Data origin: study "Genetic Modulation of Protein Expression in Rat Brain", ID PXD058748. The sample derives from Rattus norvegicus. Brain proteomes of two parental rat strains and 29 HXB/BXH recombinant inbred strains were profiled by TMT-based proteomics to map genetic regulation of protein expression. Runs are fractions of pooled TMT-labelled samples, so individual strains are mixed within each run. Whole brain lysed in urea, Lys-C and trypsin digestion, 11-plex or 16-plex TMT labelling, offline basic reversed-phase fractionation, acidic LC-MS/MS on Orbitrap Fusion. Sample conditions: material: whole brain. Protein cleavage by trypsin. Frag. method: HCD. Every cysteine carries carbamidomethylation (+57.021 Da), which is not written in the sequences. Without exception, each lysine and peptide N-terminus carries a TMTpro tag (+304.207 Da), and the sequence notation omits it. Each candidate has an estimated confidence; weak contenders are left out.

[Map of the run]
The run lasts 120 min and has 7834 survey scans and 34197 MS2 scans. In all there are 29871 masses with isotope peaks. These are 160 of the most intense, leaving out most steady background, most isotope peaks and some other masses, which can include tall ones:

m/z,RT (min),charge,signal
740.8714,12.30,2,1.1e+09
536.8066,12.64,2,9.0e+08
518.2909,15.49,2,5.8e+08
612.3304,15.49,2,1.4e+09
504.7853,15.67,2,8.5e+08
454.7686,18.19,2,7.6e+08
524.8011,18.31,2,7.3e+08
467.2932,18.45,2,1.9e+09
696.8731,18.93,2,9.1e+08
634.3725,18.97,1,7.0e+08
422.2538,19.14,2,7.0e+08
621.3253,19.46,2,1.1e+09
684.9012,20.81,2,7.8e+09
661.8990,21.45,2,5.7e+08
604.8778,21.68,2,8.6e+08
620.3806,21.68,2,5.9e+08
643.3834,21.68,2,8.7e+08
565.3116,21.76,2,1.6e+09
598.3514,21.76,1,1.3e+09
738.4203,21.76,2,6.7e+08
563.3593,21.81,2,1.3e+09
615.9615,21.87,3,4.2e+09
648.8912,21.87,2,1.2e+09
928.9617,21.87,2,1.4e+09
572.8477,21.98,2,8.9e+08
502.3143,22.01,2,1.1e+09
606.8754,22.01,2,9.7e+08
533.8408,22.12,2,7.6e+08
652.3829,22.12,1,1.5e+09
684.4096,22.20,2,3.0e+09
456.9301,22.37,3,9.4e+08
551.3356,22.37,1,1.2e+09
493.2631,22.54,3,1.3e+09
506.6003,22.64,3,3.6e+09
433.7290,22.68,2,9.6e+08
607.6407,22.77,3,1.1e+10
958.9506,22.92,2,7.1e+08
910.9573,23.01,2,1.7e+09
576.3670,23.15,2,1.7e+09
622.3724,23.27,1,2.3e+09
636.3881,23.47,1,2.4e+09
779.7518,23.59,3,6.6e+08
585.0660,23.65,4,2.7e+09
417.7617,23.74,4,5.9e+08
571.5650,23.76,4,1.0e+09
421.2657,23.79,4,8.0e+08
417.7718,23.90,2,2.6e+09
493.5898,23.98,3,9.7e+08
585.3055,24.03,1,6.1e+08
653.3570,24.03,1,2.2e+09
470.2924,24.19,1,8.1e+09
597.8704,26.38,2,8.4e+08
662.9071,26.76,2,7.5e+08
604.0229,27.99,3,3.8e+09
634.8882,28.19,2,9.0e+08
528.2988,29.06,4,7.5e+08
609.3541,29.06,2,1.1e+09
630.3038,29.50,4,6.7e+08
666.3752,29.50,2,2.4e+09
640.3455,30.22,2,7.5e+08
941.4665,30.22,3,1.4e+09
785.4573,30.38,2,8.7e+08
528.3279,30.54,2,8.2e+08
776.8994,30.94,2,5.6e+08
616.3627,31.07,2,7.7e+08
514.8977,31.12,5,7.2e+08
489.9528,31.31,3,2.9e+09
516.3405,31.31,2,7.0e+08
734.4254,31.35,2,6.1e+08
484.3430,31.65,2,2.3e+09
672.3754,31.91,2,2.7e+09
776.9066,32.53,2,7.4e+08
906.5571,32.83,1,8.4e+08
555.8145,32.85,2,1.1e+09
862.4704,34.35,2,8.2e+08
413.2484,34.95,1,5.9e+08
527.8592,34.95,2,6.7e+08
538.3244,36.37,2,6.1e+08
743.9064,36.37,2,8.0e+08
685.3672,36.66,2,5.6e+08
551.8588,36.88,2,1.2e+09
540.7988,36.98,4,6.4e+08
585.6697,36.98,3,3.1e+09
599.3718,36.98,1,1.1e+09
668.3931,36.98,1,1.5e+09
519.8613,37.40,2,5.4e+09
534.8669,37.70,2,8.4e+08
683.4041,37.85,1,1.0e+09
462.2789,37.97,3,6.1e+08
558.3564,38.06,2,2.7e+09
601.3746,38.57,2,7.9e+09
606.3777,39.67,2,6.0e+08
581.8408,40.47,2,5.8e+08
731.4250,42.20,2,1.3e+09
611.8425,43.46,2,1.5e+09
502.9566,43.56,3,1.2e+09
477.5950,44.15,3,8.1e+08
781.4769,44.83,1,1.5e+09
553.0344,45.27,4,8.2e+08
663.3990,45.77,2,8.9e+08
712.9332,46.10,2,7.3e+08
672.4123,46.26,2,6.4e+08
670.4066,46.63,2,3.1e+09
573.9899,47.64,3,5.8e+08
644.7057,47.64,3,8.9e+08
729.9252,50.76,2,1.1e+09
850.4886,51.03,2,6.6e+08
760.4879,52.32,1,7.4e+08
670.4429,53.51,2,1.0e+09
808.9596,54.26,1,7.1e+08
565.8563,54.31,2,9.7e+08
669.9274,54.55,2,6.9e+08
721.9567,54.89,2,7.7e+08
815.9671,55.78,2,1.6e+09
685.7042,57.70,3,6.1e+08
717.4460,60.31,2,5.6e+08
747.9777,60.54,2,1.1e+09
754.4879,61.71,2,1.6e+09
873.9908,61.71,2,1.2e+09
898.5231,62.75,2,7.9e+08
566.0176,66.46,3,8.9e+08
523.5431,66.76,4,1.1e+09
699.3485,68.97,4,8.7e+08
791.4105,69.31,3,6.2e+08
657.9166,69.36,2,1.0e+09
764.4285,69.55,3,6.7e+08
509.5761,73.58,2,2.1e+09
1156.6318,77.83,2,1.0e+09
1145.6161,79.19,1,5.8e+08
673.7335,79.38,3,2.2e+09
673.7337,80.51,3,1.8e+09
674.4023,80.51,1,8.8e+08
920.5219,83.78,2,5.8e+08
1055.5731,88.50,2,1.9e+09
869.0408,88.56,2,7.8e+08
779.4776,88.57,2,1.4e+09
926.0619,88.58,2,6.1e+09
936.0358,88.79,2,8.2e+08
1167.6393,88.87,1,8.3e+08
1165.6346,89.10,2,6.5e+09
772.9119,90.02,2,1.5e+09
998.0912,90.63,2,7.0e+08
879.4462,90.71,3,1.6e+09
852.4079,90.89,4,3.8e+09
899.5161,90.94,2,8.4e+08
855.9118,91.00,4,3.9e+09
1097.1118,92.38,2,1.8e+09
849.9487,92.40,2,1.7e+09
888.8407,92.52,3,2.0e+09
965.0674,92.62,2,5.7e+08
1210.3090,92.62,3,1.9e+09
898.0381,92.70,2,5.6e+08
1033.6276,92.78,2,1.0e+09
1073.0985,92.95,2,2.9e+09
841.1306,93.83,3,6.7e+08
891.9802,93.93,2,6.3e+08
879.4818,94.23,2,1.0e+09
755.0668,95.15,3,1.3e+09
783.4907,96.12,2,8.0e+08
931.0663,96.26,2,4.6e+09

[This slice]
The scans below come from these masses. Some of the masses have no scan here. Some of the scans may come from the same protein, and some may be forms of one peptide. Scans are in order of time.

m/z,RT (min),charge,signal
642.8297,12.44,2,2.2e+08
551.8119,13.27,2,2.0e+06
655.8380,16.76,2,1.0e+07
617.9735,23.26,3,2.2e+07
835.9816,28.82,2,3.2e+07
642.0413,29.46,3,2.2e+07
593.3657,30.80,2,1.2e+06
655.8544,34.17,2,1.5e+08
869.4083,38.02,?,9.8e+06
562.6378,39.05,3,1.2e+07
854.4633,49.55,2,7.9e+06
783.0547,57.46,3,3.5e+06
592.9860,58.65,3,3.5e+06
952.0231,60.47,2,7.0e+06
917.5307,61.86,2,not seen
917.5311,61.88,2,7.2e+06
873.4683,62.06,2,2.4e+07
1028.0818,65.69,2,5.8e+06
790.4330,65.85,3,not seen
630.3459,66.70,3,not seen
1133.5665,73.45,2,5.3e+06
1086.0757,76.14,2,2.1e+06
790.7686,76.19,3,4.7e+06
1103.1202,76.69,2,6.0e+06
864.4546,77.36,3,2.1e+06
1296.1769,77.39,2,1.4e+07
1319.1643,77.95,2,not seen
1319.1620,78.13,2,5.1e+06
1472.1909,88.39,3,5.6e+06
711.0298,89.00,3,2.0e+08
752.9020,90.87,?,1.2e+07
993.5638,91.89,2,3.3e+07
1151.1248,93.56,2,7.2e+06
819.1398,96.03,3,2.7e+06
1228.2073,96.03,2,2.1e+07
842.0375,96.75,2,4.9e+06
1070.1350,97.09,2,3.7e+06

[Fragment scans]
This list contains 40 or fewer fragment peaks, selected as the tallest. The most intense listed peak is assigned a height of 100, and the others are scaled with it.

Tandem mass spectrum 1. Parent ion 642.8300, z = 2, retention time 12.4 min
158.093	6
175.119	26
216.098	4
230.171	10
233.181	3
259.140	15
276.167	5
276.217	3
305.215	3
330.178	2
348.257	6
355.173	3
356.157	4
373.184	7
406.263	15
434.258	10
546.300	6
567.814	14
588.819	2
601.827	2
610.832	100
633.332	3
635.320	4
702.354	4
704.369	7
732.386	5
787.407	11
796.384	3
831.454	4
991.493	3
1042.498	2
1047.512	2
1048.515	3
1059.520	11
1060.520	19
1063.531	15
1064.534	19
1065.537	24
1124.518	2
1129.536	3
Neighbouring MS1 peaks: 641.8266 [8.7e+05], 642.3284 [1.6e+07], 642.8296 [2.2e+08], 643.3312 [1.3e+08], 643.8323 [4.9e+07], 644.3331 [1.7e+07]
Matched peaks: 175.12 [y1 +R], 276.17 [y2 +T], 546.30 [y5 +GVN], 633.33 [y6 +S], 704.37 [y7 +A], 434.26 [b1 +E], 796.38 [b5], 158.09 [y1-NH3], 259.14 [y2-NH3], 373.18 [y3-NH3], 787.41 [y8-CH4SO], 732.39 [b5-CH4SO], 831.45 [b6-CH4SO], 991.49 [b7-H2O], 406.26 [a1], 610.83 [parent-CH4SO++], 216.10 [internal ASG], 305.22 [whole tag]
Peptide matches:
1. EM[Oxidation]ASGVNTR, 99%

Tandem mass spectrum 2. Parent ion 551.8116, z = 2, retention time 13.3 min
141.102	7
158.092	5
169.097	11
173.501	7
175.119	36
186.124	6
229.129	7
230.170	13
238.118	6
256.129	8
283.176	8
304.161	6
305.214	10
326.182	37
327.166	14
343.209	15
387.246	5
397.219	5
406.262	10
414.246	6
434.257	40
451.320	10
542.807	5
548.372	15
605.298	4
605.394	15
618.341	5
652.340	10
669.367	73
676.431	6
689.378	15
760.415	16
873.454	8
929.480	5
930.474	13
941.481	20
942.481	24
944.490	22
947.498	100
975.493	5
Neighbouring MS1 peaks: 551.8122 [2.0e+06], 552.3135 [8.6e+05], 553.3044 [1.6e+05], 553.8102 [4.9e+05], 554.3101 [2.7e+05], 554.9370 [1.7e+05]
Matched peaks: 175.12 [y1 +R], 343.21 [y3 +PA], 414.25 [y4 +A], 669.37 [y7 +PSA], 434.26 [b1 +E], 618.34 [b3 +PS], 689.38 [b4 +A], 760.42 [b5 +A], 158.09 [y1-NH3], 229.13 [y2-NH3], 326.18 [y3-NH3], 397.22 [y4-NH3], 652.34 [y7-NH3], 406.26 [a1], 542.81 [parent-H2O++], 141.10 [internal AP-CO], 169.10 [internal AP], 238.12 [internal PSA-H2O], 256.13 [internal PSA], 327.17 [internal PSAA], 305.21 [whole tag]
Peptide matches:
1. EPSAAPAR, 99%

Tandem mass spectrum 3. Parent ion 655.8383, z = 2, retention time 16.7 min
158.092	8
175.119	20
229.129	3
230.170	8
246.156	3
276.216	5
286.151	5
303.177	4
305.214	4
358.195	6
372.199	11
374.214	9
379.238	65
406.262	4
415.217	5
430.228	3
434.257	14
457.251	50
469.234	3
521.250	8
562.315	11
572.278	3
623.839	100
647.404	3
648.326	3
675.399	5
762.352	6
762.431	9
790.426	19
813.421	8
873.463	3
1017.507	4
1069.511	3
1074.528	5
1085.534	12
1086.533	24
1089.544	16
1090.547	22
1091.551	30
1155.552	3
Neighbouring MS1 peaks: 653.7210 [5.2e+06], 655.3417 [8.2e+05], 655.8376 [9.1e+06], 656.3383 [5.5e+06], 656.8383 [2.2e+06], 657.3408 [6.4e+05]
Matched peaks: 175.12 [y1 +R], 246.16 [y2 +A], 303.18 [y3 +G], 374.21 [y4 +A], 521.25 [y5 +M[Oxidation]], 434.26 [b1 +E], 562.32 [b2 +Q], 675.40 [b3 +L], 790.43 [b4 +D], 158.09 [y1-NH3], 229.13 [y2-NH3], 286.15 [y3-NH3], 457.25 [y5-CH4SO], 572.28 [y6-CH4SO], 813.42 [y8-CH4SO], 873.46 [b5-CH4SO], 406.26 [a1], 647.40 [a3], 762.43 [a4], 623.84 [parent-CH4SO++], 305.21 [whole tag]
Peptide matches:
1. EQLDM[Oxidation]AGAR, 99%

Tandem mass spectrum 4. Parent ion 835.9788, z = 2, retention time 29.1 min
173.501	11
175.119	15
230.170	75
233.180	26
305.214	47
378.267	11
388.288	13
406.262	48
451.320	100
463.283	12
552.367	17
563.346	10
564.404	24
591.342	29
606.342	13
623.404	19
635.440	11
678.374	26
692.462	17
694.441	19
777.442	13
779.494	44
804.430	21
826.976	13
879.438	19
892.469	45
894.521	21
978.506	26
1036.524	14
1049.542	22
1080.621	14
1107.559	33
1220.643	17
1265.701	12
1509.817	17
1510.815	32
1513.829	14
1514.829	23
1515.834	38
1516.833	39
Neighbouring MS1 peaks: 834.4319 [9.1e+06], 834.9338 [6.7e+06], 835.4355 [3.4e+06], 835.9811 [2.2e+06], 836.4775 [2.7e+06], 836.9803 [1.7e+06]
Matched peaks: 451.32 [y1 +K], 564.40 [y2 +I], 635.44 [y3 +A], 692.46 [y4 +G], 779.49 [y5 +S], 894.52 [y6 +D], 1080.62 [y8 +SV], 1265.70 [y10 +GQ], 406.26 [b1 +T], 463.28 [b2 +G], 591.34 [b3 +Q], 678.37 [b4 +S], 777.44 [b5 +V], 892.47 [b6 +D], 1036.52 [b8 +SG], 1107.56 [b9 +A], 1220.64 [b10 +I], 378.27 [a1], 563.35 [a3], 826.98 [parent-H2O++], 305.21 [whole tag]
Peptide matches:
1. TGQSVDSGAIK, 99%

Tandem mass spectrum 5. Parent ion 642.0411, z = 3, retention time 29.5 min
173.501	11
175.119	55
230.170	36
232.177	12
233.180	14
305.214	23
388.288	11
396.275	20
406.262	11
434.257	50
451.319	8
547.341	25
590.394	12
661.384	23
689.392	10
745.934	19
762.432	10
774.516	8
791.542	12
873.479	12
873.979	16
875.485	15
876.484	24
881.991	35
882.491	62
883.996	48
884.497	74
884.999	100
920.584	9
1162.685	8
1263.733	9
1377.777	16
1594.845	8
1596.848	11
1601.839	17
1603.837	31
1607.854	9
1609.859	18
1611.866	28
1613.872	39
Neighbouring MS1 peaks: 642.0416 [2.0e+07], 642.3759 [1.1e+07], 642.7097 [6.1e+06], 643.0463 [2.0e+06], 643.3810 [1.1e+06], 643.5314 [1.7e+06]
Matched peaks: 175.12 [y1 +R], 791.54 [y4 +ALK], 396.28 [y4++], 920.58 [y5 +E], 1162.69 [y7 +NQ], 1263.73 [y8 +T], 1377.78 [y9 +N], 689.39 [y9++], 745.93 [y10++ +I], 434.26 [b1 +E], 547.34 [b2 +I], 661.38 [b3 +N], 762.43 [b4 +T], 590.39 [y2-NH3], 774.52 [y4-NH3], 406.26 [a1], 305.21 [whole tag]
Peptide matches:
1. EINTNQEALKR, 99%

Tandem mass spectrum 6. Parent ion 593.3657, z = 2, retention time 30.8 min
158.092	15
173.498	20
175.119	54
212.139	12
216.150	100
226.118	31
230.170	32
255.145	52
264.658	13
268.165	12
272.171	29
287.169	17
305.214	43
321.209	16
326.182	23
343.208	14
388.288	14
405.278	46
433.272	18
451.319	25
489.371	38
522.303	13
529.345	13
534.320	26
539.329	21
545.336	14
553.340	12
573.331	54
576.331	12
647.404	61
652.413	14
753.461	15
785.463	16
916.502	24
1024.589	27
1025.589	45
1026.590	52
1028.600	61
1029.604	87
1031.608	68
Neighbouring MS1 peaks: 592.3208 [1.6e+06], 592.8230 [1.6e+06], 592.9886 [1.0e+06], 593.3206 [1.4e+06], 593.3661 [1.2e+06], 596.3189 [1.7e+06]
Matched peaks: 175.12 [y1 +R], 272.17 [y2 +P], 343.21 [y3 +A], 539.33 [y5 +PV], 652.41 [y6 +L], 753.46 [y7 +T], 433.27 [b1 +Q], 534.32 [b2 +T], 647.40 [b3 +L], 158.09 [y1-NH3], 255.15 [y2-NH3], 326.18 [y3-NH3], 522.30 [y5-NH3], 405.28 [a1], 268.17 [internal PVA], 305.21 [whole tag]
Peptide matches:
1. QTLPVAPR, 99%

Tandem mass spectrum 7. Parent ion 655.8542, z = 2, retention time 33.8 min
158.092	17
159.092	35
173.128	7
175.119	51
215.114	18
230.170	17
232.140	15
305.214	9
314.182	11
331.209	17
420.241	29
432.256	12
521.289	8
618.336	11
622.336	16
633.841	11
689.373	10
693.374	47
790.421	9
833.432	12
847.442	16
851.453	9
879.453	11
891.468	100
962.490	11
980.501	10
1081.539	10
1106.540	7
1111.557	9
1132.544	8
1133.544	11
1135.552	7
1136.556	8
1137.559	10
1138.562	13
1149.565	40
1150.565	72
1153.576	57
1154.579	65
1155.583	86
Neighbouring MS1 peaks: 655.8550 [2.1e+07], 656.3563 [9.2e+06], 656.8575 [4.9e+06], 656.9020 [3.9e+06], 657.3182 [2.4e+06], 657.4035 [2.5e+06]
Matched peaks: 175.12 [y1 +R], 232.14 [y2 +G], 331.21 [y3 +V], 432.26 [y4 +T], 618.34 [y5 +W], 689.37 [y6 +A], 790.42 [y7 +T], 891.47 [y8 +T], 420.24 [b1 +D], 521.29 [b2 +T], 622.34 [b3 +T], 693.37 [b4 +A], 879.45 [b5 +W], 980.50 [b6 +T], 158.09 [y1-NH3], 215.11 [y2-NH3], 314.18 [y3-NH3], 962.49 [b6-H2O], 851.45 [a5], 159.09 [imm W], 305.21 [whole tag]
Peptide matches:
1. DTTAWTVGR, 99%

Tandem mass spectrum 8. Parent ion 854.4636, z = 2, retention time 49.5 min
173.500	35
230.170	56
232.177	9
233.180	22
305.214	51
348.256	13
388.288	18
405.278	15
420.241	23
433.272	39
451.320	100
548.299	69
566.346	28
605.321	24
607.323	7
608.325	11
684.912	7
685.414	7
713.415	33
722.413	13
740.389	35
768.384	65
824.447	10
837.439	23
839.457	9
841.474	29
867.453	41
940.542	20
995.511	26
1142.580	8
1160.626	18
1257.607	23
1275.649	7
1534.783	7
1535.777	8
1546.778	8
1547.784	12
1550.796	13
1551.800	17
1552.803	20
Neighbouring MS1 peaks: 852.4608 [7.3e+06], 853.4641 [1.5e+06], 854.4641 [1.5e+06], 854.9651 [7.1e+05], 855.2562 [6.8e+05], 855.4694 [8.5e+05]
Matched peaks: 451.32 [y1 +K], 566.35 [y2 +D], 713.42 [y3 +F], 841.47 [y4 +Q], 940.54 [y5 +V], 1160.63 [y7 +GY], 1275.65 [y8 +D], 433.27 [b1 +Q], 548.30 [b2 +D], 605.32 [b3 +G], 768.38 [b4 +Y], 867.45 [b5 +V], 995.51 [b6 +Q], 1142.58 [b7 +F], 1257.61 [b8 +D], 824.45 [y4-NH3], 405.28 [a1], 740.39 [a4], 839.46 [a5], 305.21 [whole tag]
Peptide matches:
1. QDGYVQFDK, 99%

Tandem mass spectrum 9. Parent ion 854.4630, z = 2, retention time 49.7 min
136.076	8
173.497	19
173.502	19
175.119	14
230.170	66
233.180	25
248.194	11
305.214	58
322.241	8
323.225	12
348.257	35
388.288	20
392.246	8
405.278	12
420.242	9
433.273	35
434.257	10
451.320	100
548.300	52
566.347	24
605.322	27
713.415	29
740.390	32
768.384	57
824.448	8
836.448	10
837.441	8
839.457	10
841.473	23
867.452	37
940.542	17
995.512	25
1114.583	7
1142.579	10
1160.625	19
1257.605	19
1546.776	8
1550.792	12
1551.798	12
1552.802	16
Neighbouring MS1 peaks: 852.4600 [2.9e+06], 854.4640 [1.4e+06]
The same precursor as scan 8 and at about the same time. Recurring here: scan 8's b7, b8, y1, y2, y3, y4, y5 and y7.
Matched peaks: 451.32 [y1 +K], 566.35 [y2 +D], 713.42 [y3 +F], 841.47 [y4 +Q], 940.54 [y5 +V], 1160.63 [y7 +GY], 433.27 [b1 +Q], 548.30 [b2 +D], 605.32 [b3 +G], 768.38 [b4 +Y], 867.45 [b5 +V], 995.51 [b6 +Q], 1142.58 [b7 +F], 1257.61 [b8 +D], 824.45 [y4-NH3], 405.28 [a1], 740.39 [a4], 839.46 [a5], 1114.58 [a7], 136.08 [imm Y], 305.21 [whole tag]
Peptide matches:
1. QDGYVQFDK, 99%

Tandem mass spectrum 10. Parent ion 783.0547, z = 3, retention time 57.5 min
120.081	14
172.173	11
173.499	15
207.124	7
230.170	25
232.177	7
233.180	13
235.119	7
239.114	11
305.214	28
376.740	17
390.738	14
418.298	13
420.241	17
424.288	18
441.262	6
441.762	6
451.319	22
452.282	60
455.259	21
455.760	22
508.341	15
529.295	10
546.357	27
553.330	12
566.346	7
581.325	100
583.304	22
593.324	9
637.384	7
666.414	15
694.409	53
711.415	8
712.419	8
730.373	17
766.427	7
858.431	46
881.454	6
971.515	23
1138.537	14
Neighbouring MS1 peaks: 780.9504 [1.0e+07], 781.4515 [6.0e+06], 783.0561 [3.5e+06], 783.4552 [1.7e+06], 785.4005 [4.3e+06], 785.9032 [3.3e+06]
Matched peaks: 451.32 [y1 +K], 508.34 [y2 +G], 637.38 [y3 +E], 766.43 [y4 +E], 881.45 [y5 +D], 1138.54 [y7 +PC], 420.24 [b1 +D], 583.30 [b2 +Y], 730.37 [b3 +F], 858.43 [b4 +Q], 971.52 [b5 +I], 120.08 [imm F], 305.21 [whole tag]
Peptide matches:
1. DYFQIHTPCDEEGK, 99%

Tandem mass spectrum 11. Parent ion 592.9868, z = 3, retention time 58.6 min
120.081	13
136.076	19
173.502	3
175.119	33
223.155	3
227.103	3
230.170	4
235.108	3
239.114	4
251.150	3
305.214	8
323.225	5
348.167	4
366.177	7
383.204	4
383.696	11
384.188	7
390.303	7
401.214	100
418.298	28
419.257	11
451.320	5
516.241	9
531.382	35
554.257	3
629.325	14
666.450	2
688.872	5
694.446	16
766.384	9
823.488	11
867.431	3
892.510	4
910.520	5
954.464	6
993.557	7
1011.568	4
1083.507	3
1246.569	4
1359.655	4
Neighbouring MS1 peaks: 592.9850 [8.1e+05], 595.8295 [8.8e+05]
Matched peaks: 175.12 [y1 +R], 401.21 [y3 +PE], 516.24 [y4 +D], 629.33 [y5 +L], 766.38 [y6 +H], 383.70 [y6++], 867.43 [y7 +T], 954.46 [y8 +S], 1083.51 [y9 +E], 1246.57 [y10 +Y], 1359.66 [y11 +L], 418.30 [b1 +I], 531.38 [b2 +L], 694.45 [b3 +Y], 823.49 [b4 +E], 910.52 [b5 +S], 1011.57 [b6 +T], 688.87 [b9++ +HLD], 383.20 [y3-H2O], 384.19 [y3-NH3], 892.51 [b5-H2O], 993.56 [b6-H2O], 390.30 [a1], 666.45 [a3], 223.16 [internal HL-CO], 227.10 [internal PE], 239.11 [internal TH], 251.15 [internal HL], 366.18 [internal HLD], 136.08 [imm Y], 305.21 [whole tag]
Peptide matches:
1. ILYESTHLDPER, 99%

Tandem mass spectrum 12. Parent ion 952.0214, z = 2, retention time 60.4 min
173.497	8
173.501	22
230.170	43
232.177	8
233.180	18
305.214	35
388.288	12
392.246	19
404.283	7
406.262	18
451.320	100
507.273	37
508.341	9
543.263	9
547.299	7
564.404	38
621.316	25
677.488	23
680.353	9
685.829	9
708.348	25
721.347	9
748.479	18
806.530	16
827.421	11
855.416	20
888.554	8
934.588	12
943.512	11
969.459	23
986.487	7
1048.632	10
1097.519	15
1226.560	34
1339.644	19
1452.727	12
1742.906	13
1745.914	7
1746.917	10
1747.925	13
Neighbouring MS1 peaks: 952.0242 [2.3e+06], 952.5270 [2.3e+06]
Matched peaks: 451.32 [y1 +K], 564.40 [y2 +L], 677.49 [y3 +L], 806.53 [y4 +E], 934.59 [y5 +Q], 1048.63 [y6 +N], 392.25 [b1 +S], 507.27 [b2 +D], 621.32 [b3 +N], 708.35 [b4 +S], 855.42 [b5 +F], 969.46 [b6 +N], 1097.52 [b7 +Q], 1226.56 [b8 +E], 1339.64 [b9 +L], 1452.73 [b10 +L], 680.35 [a4], 827.42 [a5], 943.51 [parent-NH3++], 305.21 [whole tag]
Peptide matches:
1. SDNSFNQELLK, 99%

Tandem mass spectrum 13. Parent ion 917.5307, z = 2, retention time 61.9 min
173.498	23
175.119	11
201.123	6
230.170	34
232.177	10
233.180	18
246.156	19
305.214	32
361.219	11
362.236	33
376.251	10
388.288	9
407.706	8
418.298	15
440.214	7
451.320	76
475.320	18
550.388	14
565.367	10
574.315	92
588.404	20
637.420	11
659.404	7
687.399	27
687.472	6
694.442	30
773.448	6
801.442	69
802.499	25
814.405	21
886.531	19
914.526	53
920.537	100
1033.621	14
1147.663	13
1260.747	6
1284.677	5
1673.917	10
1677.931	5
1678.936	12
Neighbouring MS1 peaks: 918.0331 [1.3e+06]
Matched peaks: 451.32 [y1 +K], 550.39 [y2 +V], 637.42 [y3 +S], 694.44 [y4 +G], 920.54 [y6 +PE], 1033.62 [y7 +L], 1147.66 [y8 +N], 1260.75 [y9 +I], 362.24 [b1 +G], 574.32 [b3 +PD], 687.40 [b4 +I], 801.44 [b5 +N], 914.53 [b6 +L], 1284.68 [b10], 659.40 [a4], 773.45 [a5], 886.53 [a6], 440.21 [internal PDIN], 305.21 [whole tag]
Peptide matches:
1. GPDINLPEGSVK, 99%

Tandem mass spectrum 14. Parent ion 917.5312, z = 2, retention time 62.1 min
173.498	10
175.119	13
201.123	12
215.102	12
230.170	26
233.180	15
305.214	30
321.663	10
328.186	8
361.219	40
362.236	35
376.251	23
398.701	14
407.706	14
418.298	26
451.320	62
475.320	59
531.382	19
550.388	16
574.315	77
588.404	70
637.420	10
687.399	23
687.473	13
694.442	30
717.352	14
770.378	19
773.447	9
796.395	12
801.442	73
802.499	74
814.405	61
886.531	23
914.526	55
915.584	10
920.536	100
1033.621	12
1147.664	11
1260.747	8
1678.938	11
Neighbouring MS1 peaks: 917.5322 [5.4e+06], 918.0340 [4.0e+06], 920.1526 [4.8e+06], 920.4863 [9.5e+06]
The same precursor as scan 13 and at about the same time. Shared peaks include scan 13's y1, y2, y3, y4, y6, y7, y8 and y9.
Matched peaks: 451.32 [y1 +K], 550.39 [y2 +V], 637.42 [y3 +S], 694.44 [y4 +G], 920.54 [y6 +PE], 1033.62 [y7 +L], 1147.66 [y8 +N], 1260.75 [y9 +I], 362.24 [b1 +G], 574.32 [b3 +PD], 687.40 [b4 +I], 801.44 [b5 +N], 914.53 [b6 +L], 773.45 [a5], 886.53 [a6], 305.21 [whole tag]
Peptide matches:
1. GPDINLPEGSVK, 99%

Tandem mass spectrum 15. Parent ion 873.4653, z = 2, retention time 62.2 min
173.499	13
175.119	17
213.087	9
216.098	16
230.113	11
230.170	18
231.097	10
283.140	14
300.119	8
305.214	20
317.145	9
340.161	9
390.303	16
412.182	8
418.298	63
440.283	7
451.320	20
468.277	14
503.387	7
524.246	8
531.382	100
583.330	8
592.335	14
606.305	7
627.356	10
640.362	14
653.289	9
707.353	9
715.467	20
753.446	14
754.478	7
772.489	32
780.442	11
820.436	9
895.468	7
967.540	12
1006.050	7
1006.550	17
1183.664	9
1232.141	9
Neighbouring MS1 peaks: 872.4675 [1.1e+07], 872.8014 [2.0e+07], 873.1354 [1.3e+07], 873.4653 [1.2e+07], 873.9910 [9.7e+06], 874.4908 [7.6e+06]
Matched peaks: 418.30 [b1 +L], 531.38 [b2 +L], 715.47 [b4 +PS], 772.49 [b5 +G], 1183.66 [b9], 230.11 [y2-H2O], 231.10 [y2-NH3], 317.15 [y3-H2O], 754.48 [b5-H2O], 390.30 [a1], 503.39 [a2], 216.10 [internal SQ], 283.14 [internal PGQ], 340.16 [internal GPGQ], 412.18 [internal PGQE], 524.25 [internal PSGPGQ], 305.21 [whole tag]
Peptide matches:
1. LLPSGPGQEVESQT, 90%
Probably co-isolated: YTALVDAEEK (2+, m/z 873.99): 451.32 [y1], 640.36 [b3], 753.45 [b4], 780.44 [y4], 895.47 [y5], 967.54 [b6]

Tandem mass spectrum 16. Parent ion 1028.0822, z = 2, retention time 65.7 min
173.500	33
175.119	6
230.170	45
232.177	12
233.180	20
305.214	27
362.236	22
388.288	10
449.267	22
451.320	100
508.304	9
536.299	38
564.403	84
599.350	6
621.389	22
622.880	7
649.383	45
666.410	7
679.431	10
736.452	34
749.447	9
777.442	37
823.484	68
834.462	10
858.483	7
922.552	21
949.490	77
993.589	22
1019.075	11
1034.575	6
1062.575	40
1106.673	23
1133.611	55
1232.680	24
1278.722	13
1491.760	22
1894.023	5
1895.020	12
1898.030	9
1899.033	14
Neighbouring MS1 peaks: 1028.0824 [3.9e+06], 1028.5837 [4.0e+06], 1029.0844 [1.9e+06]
Matched peaks: 451.32 [y1 +K], 564.40 [y2 +I], 679.43 [y3 +D], 736.45 [y4 +G], 823.48 [y5 +S], 922.55 [y6 +V], 993.59 [y7 +A], 1106.67 [y8 +L], 1278.72 [y10 +GD], 362.24 [b1 +G], 449.27 [b2 +S], 536.30 [b3 +S], 649.38 [b4 +L], 777.44 [b5 +Q], 834.46 [b6 +G], 949.49 [b7 +D], 1062.58 [b8 +L], 1133.61 [b9 +A], 1232.68 [b10 +V], 1491.76 [b13 +SGD], 508.30 [a3], 621.39 [a4], 749.45 [a5], 1034.58 [a8], 1019.08 [parent-H2O++], 305.21 [whole tag]
Peptide matches:
1. GSSLQGDLAVSGDIK, 99%

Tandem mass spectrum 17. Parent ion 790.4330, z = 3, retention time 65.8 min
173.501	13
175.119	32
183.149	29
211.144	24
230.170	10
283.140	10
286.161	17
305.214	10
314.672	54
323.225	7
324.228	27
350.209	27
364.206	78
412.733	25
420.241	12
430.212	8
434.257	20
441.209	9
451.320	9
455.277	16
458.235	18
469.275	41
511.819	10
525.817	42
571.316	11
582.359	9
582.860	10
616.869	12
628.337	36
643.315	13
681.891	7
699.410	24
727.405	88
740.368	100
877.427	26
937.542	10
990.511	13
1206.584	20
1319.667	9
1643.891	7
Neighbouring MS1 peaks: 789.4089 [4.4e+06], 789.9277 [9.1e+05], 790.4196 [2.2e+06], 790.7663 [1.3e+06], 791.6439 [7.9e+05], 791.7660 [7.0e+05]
Matched peaks: 175.12 [y1 +R], 458.24 [y4 +PAD], 643.32 [y6 +GQ], 740.37 [y7 +P], 877.43 [y8 +H], 990.51 [y9 +I], 1206.58 [y11 +SE], 1319.67 [y12 +I], 434.26 [b1 +E], 571.32 [b2 +H], 286.16 [b2++], 628.34 [b3 +G], 314.67 [b3++], 727.41 [b4 +V], 364.21 [b4++], 412.73 [b5++ +P], 937.54 [b6 +I], 469.28 [b6++], 525.82 [b7++ +L], 582.36 [b8++ +I], 441.21 [y4-NH3], 430.21 [y8-H2O++], 616.87 [b9-H2O++], 699.41 [a4], 183.15 [internal PI-CO], 211.14 [internal PI], 283.14 [internal PGQ], 324.23 [internal PIL], 305.21 [whole tag], 582.86 [b8++ iso1]
Peptide matches:
1. EHGVPILISEIHPGQPADR, 99%

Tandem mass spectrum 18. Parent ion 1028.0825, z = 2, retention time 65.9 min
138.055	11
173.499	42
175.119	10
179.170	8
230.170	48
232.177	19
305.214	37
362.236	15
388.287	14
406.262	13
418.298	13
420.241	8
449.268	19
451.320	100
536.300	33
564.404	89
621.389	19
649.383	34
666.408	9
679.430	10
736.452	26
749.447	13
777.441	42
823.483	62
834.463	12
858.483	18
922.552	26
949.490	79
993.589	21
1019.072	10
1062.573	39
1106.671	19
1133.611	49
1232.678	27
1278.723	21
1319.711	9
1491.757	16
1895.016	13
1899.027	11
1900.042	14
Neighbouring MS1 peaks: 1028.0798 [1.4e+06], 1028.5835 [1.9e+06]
The same precursor as scan 16 and at about the same time. Recurring here: scan 16's y2, y3, y4, y5, y6, y7, y8 and y10.
Matched peaks: 451.32 [y1 +K], 564.40 [y2 +I], 679.43 [y3 +D], 736.45 [y4 +G], 823.48 [y5 +S], 922.55 [y6 +V], 993.59 [y7 +A], 1106.67 [y8 +L], 1278.72 [y10 +GD], 362.24 [b1 +G], 449.27 [b2 +S], 536.30 [b3 +S], 649.38 [b4 +L], 777.44 [b5 +Q], 834.46 [b6 +G], 949.49 [b7 +D], 1062.57 [b8 +L], 1133.61 [b9 +A], 1232.68 [b10 +V], 1319.71 [b11 +S], 1491.76 [b13 +GD], 621.39 [a4], 749.45 [a5], 1019.07 [parent-H2O++], 305.21 [whole tag]
Peptide matches:
1. GSSLQGDLAVSGDIK, 99%

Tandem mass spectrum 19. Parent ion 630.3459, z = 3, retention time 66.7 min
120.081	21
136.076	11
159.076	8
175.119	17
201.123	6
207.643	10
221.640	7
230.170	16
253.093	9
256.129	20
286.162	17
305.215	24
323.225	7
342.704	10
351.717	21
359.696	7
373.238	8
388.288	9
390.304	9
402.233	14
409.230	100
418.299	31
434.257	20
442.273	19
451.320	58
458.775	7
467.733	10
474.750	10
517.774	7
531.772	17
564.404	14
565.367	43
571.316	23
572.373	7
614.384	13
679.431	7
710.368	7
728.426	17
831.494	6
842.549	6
Matched peaks: 451.32 [y1 +K], 614.38 [y2 +Y], 728.43 [y3 +N], 418.30 [b1 +I], 565.37 [b2 +F], 351.72 [b3++ +H], 409.23 [b4++ +D], 474.75 [b5++ +M], 531.77 [b6++ +N], 390.30 [a1], 253.09 [internal HD], 120.08 [imm F], 136.08 [imm Y], 305.22 [whole tag]
Peptide matches:
1. IFHDMNVNYK, 99%

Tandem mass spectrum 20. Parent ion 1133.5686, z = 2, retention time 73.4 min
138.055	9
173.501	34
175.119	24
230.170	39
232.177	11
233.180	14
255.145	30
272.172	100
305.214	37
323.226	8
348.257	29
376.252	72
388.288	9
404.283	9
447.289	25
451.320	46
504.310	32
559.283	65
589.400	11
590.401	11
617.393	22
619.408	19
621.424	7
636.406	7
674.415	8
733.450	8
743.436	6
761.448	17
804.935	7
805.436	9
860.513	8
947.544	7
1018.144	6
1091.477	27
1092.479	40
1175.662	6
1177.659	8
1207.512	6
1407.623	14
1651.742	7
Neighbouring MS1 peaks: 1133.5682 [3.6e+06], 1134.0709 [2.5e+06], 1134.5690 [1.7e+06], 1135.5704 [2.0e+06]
Matched peaks: 175.12 [y1 +R], 272.17 [y2 +P], 559.28 [y5 +TGE], 1091.48 [y10], 376.25 [b1 +A], 447.29 [b2 +A], 504.31 [b3 +G], 617.39 [b4 +L], 674.42 [b5 +G], 761.45 [b6 +S], 860.51 [b7 +V], 947.54 [b8 +S], 1175.66 [b10 +LD], 255.15 [y2-NH3], 743.44 [b6-H2O], 348.26 [a1], 589.40 [a4], 733.45 [a6], 305.21 [whole tag]
Peptide matches:
1. AAGLGSVSLDLCSGDTGEPR, 99%

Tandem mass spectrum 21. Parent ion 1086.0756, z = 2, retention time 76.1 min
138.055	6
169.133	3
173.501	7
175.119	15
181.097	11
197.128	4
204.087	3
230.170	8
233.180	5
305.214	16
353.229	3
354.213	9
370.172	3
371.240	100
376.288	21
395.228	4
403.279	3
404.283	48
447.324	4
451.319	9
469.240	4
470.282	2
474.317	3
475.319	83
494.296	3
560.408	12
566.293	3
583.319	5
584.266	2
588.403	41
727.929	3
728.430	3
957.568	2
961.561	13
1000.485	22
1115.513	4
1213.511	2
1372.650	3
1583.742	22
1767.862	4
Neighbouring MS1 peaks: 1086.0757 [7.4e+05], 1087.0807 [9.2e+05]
Matched peaks: 175.12 [y1 +R], 371.24 [y3 +PV], 583.32 [y5 +PD], 1000.49 [y9], 1115.51 [y10 +D], 1372.65 [y13 +SAV], 1583.74 [y15 +PN], 1767.86 [y17 +AI], 404.28 [b1 +V], 475.32 [b2 +A], 588.40 [b3 +I], 957.57 [b7], 353.23 [y3-H2O], 354.21 [y3-NH3], 469.24 [y4-NH3], 566.29 [y5-NH3], 376.29 [a1], 447.32 [a2], 560.41 [a3], 169.13 [internal PV-CO], 197.13 [internal PV], 370.17 [internal PNSA], 584.27 [internal PNSAVD], 305.21 [whole tag]
Peptide matches:
1. VAIPNSAVDCSGLPDPVR, 99%

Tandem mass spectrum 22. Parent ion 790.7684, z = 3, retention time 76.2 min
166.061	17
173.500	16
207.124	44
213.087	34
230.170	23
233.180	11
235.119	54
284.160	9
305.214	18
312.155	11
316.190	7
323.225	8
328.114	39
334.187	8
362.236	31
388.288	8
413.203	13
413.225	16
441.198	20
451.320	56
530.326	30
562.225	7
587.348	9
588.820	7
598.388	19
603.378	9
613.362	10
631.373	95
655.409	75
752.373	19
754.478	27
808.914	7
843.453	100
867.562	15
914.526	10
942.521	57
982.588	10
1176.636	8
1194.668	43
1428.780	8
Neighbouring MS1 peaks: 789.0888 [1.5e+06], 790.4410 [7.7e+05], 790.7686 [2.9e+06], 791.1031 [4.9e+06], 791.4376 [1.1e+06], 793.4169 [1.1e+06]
Matched peaks: 451.32 [y1 +K], 598.39 [y2 +F], 655.41 [y3 +G], 754.48 [y4 +V], 867.56 [y5 +L], 982.59 [y6 +D], 1194.67 [y8 +PD], 1428.78 [y10 +PH], 362.24 [b1 +G], 530.33 [b3 +PA], 631.37 [b4 +T], 843.45 [b6 +PD], 942.52 [b7 +V], 1176.64 [b9 +PH], 588.82 [b9++], 752.37 [b12++ +PDD], 808.91 [b13++ +L], 613.36 [b4-H2O], 603.38 [a4], 914.53 [a7], 207.12 [internal PH-CO], 213.09 [internal PD], 235.12 [internal PH], 312.16 [internal PDV], 328.11 [internal PDD], 334.19 [internal VPH], 413.20 [internal TPDV], 441.20 [internal PDDL], 562.23 [internal PHPDD], 305.21 [whole tag]
Peptide matches:
1. GPATPDVPHPDDLVGFK, 99%

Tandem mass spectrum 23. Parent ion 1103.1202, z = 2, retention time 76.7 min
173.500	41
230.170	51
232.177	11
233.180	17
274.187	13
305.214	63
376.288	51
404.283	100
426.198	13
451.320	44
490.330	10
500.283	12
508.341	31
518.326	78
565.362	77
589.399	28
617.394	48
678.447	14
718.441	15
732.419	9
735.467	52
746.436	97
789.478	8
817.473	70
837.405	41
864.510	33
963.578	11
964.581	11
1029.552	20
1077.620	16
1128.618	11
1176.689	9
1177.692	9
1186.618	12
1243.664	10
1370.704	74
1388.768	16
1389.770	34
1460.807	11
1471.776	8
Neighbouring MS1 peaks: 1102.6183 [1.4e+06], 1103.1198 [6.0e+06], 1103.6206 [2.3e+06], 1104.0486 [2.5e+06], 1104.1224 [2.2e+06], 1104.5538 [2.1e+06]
Matched peaks: 451.32 [y1 +K], 508.34 [y2 +G], 565.36 [y3 +G], 678.45 [y4 +L], 735.47 [y5 +G], 864.51 [y6 +E], 963.58 [y7 +V], 1077.62 [y8 +N], 1176.69 [y9 +V], 1388.77 [y11 +PD], 404.28 [b1 +V], 518.33 [b2 +N], 617.39 [b3 +V], 746.44 [b4 +E], 817.47 [b5 +A], 1029.55 [b7 +PD], 1128.62 [b8 +V], 718.44 [y5-NH3], 376.29 [a1], 490.33 [a2], 589.40 [a3], 789.48 [a5], 426.20 [internal PDVN], 305.21 [whole tag], 964.58 [y7 iso1], 1177.69 [y9 iso1]
Peptide matches:
1. VNVEAPDVNVEGLGGK, 99%

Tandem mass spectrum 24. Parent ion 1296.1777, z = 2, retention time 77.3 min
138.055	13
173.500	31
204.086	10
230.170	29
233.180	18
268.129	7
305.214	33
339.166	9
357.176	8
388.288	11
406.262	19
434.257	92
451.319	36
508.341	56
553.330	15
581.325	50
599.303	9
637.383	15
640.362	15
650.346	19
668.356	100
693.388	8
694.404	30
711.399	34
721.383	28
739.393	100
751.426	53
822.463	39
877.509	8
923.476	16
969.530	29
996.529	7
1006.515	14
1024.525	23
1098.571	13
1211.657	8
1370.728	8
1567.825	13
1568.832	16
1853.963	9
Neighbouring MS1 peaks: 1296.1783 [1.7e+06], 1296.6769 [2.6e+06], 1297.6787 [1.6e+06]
Matched peaks: 451.32 [y1 +K], 508.34 [y2 +G], 637.38 [y3 +E], 694.40 [y4 +G], 751.43 [y5 +G], 822.46 [y6 +A], 969.53 [y7 +F], 1098.57 [y8 +E], 1211.66 [y9 +L], 1567.83 [y13], 434.26 [b1 +E], 581.33 [b2 +F], 668.36 [b3 +S], 739.39 [b4 +A], 923.48 [b6 +PS], 1024.53 [b7 +T], 650.35 [b3-H2O], 721.38 [b4-H2O], 1006.52 [b7-H2O], 406.26 [a1], 553.33 [a2], 640.36 [a3], 711.40 [a4], 996.53 [a7], 357.18 [internal APST], 599.30 [internal PTGTLE], 305.21 [whole tag], 1568.83 [y13 iso1]
Peptide matches:
1. EFSAPSTPTGTLEFAGGEGK, 99%

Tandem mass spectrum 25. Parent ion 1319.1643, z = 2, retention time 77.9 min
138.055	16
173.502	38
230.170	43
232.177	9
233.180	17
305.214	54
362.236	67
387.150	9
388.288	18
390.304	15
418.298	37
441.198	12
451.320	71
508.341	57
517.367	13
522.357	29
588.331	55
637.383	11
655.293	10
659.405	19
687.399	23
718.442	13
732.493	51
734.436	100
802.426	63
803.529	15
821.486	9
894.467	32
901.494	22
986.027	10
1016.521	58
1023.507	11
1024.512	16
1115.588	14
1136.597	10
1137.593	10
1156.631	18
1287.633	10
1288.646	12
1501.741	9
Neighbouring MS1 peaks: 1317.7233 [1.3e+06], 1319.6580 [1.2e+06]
Matched peaks: 451.32 [y1 +K], 508.34 [y2 +G], 637.38 [y3 +E], 734.44 [y4 +P], 894.47 [y5 +C], 1023.51 [y6 +E], 1136.60 [y7 +I], 362.24 [b1 +G], 588.33 [b3 +PE], 687.40 [b4 +V], 802.43 [b5 +D], 901.49 [b6 +V], 1016.52 [b7 +D], 1115.59 [b8 +V], 1287.63 [b10 +GD], 1501.74 [b12 +VD], 659.41 [a4], 387.15 [internal DVGD], 441.20 [internal PEVD], 655.29 [internal PEVDVD], 305.21 [whole tag], 1137.59 [y7 iso1], 1288.65 [b10 iso1]
Peptide matches:
1. GPEVDVDVGDVDIECPEGK, 99%

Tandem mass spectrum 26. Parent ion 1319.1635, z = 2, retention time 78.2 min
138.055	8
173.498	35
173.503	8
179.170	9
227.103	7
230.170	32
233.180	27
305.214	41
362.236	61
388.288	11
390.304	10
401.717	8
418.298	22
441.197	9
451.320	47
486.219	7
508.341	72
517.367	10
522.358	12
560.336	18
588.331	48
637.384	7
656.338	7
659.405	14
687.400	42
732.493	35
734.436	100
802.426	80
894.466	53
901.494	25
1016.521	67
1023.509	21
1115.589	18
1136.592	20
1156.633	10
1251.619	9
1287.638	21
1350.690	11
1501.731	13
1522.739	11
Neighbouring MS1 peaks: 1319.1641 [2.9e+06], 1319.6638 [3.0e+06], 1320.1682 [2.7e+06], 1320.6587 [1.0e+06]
The same precursor as scan 25 and at about the same time. The peaks in common include that scan's b12, y1, y2, y3, y4, y5, y6 and y7.
Matched peaks: 451.32 [y1 +K], 508.34 [y2 +G], 637.38 [y3 +E], 734.44 [y4 +P], 894.47 [y5 +C], 1023.51 [y6 +E], 1136.59 [y7 +I], 1251.62 [y8 +D], 1350.69 [y9 +V], 1522.74 [y11 +GD], 362.24 [b1 +G], 588.33 [b3 +PE], 687.40 [b4 +V], 802.43 [b5 +D], 901.49 [b6 +V], 1016.52 [b7 +D], 1115.59 [b8 +V], 1287.64 [b10 +GD], 1501.73 [b12 +VD], 560.34 [a3], 659.41 [a4], 227.10 [internal PE], 441.20 [internal PEVD], 305.21 [whole tag]
Peptide matches:
1. GPEVDVDVGDVDIECPEGK, 99%

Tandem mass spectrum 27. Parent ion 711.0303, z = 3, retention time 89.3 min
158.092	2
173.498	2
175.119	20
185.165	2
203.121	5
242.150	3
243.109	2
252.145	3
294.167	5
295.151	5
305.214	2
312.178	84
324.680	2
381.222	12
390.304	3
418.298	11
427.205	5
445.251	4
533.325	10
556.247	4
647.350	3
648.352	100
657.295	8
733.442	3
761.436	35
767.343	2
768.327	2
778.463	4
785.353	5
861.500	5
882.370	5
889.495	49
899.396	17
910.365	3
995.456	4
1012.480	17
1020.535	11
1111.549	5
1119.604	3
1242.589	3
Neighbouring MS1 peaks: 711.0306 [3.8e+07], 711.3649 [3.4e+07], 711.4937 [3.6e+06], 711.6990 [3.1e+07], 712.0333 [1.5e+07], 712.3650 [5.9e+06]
Matched peaks: 175.12 [y1 +R], 312.18 [y2 +H], 427.21 [y3 +D], 556.25 [y4 +E], 657.30 [y5 +T], 785.35 [y6 +Q], 899.40 [y7 +N], 1012.48 [y8 +L], 1111.55 [y9 +V], 1242.59 [y10 +M], 418.30 [b1 +I], 533.33 [b2 +D], 648.35 [b3 +D], 761.44 [b4 +L], 889.50 [b5 +Q], 1020.54 [b6 +M], 1119.60 [b7 +V], 158.09 [y1-NH3], 294.17 [y2-H2O], 295.15 [y2-NH3], 767.34 [y6-H2O], 768.33 [y6-NH3], 882.37 [y7-NH3], 995.46 [y8-NH3], 390.30 [a1], 733.44 [a4], 861.50 [a5], 242.15 [internal LQ], 243.11 [internal NQ], 305.21 [whole tag]
Peptide matches:
1. IDDLQMVLNQTEDHR, 99%

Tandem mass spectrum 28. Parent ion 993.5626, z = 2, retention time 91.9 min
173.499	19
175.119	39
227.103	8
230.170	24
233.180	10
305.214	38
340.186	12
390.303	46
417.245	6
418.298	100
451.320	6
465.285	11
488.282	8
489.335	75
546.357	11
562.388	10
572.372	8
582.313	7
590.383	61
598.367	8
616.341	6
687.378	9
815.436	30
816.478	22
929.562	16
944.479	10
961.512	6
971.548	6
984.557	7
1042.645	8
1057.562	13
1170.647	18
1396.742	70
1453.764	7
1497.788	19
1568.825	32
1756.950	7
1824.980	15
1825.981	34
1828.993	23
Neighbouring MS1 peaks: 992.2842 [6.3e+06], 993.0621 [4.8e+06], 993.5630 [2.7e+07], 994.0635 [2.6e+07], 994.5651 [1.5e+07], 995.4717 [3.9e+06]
Matched peaks: 175.12 [y1 +R], 417.25 [y3 +LE], 488.28 [y4 +A], 616.34 [y5 +Q], 687.38 [y6 +A], 815.44 [y7 +Q], 944.48 [y8 +E], 1057.56 [y9 +L], 1170.65 [y10 +L], 1396.74 [y12 +PE], 1497.79 [y13 +T], 1568.83 [y14 +A], 418.30 [b1 +L], 489.34 [b2 +A], 590.38 [b3 +T], 816.48 [b5 +PE], 929.56 [b6 +L], 1042.65 [b7 +L], 572.37 [b3-H2O], 390.30 [a1], 562.39 [a3], 984.56 [parent-H2O++], 227.10 [internal PE], 340.19 [internal PEL], 582.31 [internal PELLE], 305.21 [whole tag]
Peptide matches:
1. LATPELLEQAQALER, 99%

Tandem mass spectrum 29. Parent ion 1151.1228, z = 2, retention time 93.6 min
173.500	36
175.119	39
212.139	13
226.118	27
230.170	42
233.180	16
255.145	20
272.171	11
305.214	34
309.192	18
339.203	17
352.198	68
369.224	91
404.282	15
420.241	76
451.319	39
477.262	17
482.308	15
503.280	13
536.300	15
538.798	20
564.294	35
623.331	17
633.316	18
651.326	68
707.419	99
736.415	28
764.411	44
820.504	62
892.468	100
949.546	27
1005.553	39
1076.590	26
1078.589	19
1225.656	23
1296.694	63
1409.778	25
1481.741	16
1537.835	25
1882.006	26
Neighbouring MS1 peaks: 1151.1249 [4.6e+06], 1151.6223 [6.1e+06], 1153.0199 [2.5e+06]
Matched peaks: 175.12 [y1 +R], 272.17 [y2 +P], 369.22 [y3 +P], 482.31 [y4 +L], 707.42 [y6 +PQ], 820.50 [y7 +I], 949.55 [y8 +E], 1078.59 [y9 +E], 1225.66 [y10 +F], 1296.69 [y11 +A], 1409.78 [y12 +I], 1537.84 [y13 +Q], 1882.01 [y17], 420.24 [b1 +D], 477.26 [b2 +G], 564.29 [b3 +S], 651.33 [b4 +S], 764.41 [b5 +I], 892.47 [b6 +Q], 1005.55 [b7 +I], 1076.59 [b8 +A], 1481.74 [b11 +FEE], 255.15 [y2-NH3], 352.20 [y3-NH3], 633.32 [b4-H2O], 536.30 [a3], 623.33 [a4], 736.42 [a5], 226.12 [internal PQ], 339.20 [internal IPQ], 305.21 [whole tag]
Peptide matches:
1. DGSSIQIAFEEIPQLPPR, 99%

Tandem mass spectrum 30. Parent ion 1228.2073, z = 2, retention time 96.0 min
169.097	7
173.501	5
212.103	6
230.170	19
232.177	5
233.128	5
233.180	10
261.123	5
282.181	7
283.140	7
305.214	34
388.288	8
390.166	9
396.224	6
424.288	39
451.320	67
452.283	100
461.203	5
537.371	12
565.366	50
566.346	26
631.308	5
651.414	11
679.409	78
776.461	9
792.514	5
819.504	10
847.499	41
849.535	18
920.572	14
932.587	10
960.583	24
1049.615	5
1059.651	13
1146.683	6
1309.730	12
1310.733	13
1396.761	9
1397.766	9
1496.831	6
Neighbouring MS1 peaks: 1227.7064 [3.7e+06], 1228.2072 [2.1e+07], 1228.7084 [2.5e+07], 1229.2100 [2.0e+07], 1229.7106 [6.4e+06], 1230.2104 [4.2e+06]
Matched peaks: 451.32 [y1 +K], 566.35 [y2 +D], 792.51 [y4 +IL], 849.54 [y5 +G], 920.57 [y6 +A], 1049.62 [y7 +E], 1309.73 [y9 +PY], 1396.76 [y10 +S], 452.28 [b1 +F], 565.37 [b2 +I], 679.41 [b3 +N], 776.46 [b4 +P], 847.50 [b5 +A], 960.58 [b6 +I], 1059.65 [b7 +V], 1146.68 [b8 +S], 424.29 [a1], 537.37 [a2], 651.41 [a3], 819.50 [a5], 932.59 [a6], 169.10 [internal PA], 212.10 [internal NP], 233.13 [internal PY-CO], 261.12 [internal PY], 282.18 [internal PAI], 283.14 [internal NPA], 390.17 [internal PYE], 396.22 [internal INPA], 461.20 [internal PYEA], 631.31 [internal PYEAGI], 305.21 [whole tag], 1310.73 [y9 iso1], 1397.77 [y10 iso1]
Peptide matches:
1. FINPAIVSPYEAGILDK, 99%

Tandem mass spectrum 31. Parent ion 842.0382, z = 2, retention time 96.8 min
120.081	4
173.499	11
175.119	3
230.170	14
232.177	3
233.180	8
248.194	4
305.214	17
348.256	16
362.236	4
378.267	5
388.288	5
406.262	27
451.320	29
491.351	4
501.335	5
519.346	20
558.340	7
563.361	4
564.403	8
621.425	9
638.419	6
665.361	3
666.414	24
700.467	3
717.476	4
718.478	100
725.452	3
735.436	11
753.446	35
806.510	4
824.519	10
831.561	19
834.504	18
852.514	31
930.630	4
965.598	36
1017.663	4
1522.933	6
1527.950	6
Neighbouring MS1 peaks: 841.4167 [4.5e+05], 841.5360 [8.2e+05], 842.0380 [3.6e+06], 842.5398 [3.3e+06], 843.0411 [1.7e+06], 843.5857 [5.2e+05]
Matched peaks: 451.32 [y1 +K], 564.40 [y2 +L], 621.43 [y3 +G], 718.48 [y4 +P], 831.56 [y5 +L], 930.63 [y6 +V], 1017.66 [y7 +S], 406.26 [b1 +T], 519.35 [b2 +L], 666.41 [b3 +F], 753.45 [b4 +S], 852.51 [b5 +V], 965.60 [b6 +L], 700.47 [y4-H2O], 501.34 [b2-H2O], 735.44 [b4-H2O], 834.50 [b5-H2O], 378.27 [a1], 491.35 [a2], 638.42 [a3], 725.45 [a4], 824.52 [a5], 120.08 [imm F], 305.21 [whole tag]
Peptide matches:
1. TLFSVLPGLK, 99%

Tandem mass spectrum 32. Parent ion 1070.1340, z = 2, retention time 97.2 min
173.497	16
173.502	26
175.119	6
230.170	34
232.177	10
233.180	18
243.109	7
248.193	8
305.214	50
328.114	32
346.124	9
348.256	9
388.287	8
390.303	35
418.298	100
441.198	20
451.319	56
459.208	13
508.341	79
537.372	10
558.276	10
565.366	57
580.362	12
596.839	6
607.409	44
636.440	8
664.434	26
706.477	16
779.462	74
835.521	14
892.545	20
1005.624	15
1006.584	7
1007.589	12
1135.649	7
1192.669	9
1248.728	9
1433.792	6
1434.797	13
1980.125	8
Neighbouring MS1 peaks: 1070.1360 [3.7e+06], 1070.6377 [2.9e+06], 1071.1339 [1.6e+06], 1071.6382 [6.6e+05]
Matched peaks: 451.32 [y1 +K], 508.34 [y2 +G], 607.41 [y3 +V], 706.48 [y4 +V], 835.52 [y5 +E], 1005.62 [y7 +GL], 418.30 [b1 +L], 565.37 [b2 +F], 664.43 [b3 +V], 779.46 [b4 +D], 892.55 [b5 +I], 1006.58 [b6 +N], 1433.79 [b10], 390.30 [a1], 537.37 [a2], 636.44 [a3], 243.11 [internal NQ], 305.21 [whole tag]
Peptide matches:
1. LFVDINQGLEVVGK, 99%

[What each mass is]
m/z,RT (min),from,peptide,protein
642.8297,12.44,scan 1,EM[Oxidation]ASGVNTR,Atp6v0a1
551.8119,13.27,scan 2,EPSAAPAR,Inf2
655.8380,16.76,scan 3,EQLDM[Oxidation]AGAR,Dctn1
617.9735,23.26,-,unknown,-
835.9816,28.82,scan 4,TGQSVDSGAIK,Gopc
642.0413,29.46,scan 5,EINTNQEALKR,Atp6v0a1
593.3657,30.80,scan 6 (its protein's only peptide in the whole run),QTLPVAPR,Zc3h14 (rests on one peptide)
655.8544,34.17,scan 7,DTTAWTVGR,Kpnb1
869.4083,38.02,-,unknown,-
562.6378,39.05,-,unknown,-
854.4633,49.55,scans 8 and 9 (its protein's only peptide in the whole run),QDGYVQFDK,Kirrel3 (rests on one peptide)
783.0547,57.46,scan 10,DYFQIHTPCDEEGK,Elapor2
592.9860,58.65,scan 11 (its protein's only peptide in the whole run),ILYESTHLDPER,Cox20 (rests on one peptide)
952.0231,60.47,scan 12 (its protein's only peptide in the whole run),SDNSFNQELLK,Dennd4a (rests on one peptide)
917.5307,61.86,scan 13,GPDINLPEGSVK,Ahnak
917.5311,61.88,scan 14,GPDINLPEGSVK,Ahnak
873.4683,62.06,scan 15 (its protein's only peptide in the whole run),LLPSGPGQEVESQT,Asmtl (rests on one peptide)
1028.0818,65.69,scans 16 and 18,GSSLQGDLAVSGDIK,Ahnak
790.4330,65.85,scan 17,EHGVPILISEIHPGQPADR,Gopc
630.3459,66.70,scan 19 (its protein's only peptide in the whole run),IFHDMNVNYK,Glrx2 (rests on one peptide)
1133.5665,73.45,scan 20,AAGLGSVSLDLCSGDTGEPR,Mettl13
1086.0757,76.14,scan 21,VAIPNSAVDCSGLPDPVR,Elapor2
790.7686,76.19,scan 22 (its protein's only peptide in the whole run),GPATPDVPHPDDLVGFK,Skic2 (rests on one peptide)
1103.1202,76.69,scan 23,VNVEAPDVNVEGLGGK,Ahnak
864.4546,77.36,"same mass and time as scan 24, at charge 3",EFSAPSTPTGTLEFAGGEGK,Ahnak
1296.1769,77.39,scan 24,EFSAPSTPTGTLEFAGGEGK,Ahnak
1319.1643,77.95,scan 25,GPEVDVDVGDVDIECPEGK,Ahnak
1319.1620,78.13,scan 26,GPEVDVDVGDVDIECPEGK,Ahnak
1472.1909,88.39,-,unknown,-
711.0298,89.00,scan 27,IDDLQMVLNQTEDHR,Atp6v0a1
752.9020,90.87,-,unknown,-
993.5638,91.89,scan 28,LATPELLEQAQALER,Mettl13
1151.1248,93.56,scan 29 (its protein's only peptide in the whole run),DGSSIQIAFEEIPQLPPR,C2cd2l (rests on one peptide)
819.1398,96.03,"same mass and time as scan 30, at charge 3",FINPAIVSPYEAGILDK,Nf1
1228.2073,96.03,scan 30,FINPAIVSPYEAGILDK,Nf1
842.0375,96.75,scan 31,TLFSVLPGLK,Itih4
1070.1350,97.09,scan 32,LFVDINQGLEVVGK,Itih4

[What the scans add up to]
- Scans 1, 5 and 27: 3 peptides of V-type proton ATPase 116 kDa subunit a 1 (Atp6v0a1, P25286). These scans cover residues 110-120 and 256-279 of its 838 residues.
- Scans 4 and 17: 2 peptides of Golgi-associated PDZ and coiled-coil motif-containing protein (Gopc, A0A8I5ZTW6). These scans cover residues 138-148 and 309-327 of its 463 residues.
- Scans 10 and 21: 2 peptides of Similar to RIKEN cDNA 9330182L06 (Predicted), isoform CRA_a (Elapor2, A6K224). These scans cover residues 81-98 and 349-362 of its 1027 residues.
- Scans 13, 14, 16, 18, 23, 24, 25 and 26: 5 peptides of AHNAK nucleoprotein (Ahnak, A0ABK0LFP9). These scans cover residues 696-711, 714-725, 1759-1777, 5169-5183 and 5583-5602 of its 5678 residues.
- Scans 20 and 28: 2 peptides of eEF1A lysine and N-terminal methyltransferase (Mettl13, A0A8I5ZV13). These scans cover residues 263-282 and 666-680 of its 705 residues.
- Scans 31 and 32: 2 peptides of Inter alpha-trypsin inhibitor, heavy chain 4 (Itih4, F7EYF5). These scans cover residues 769-782 and 826-835 of its 933 residues.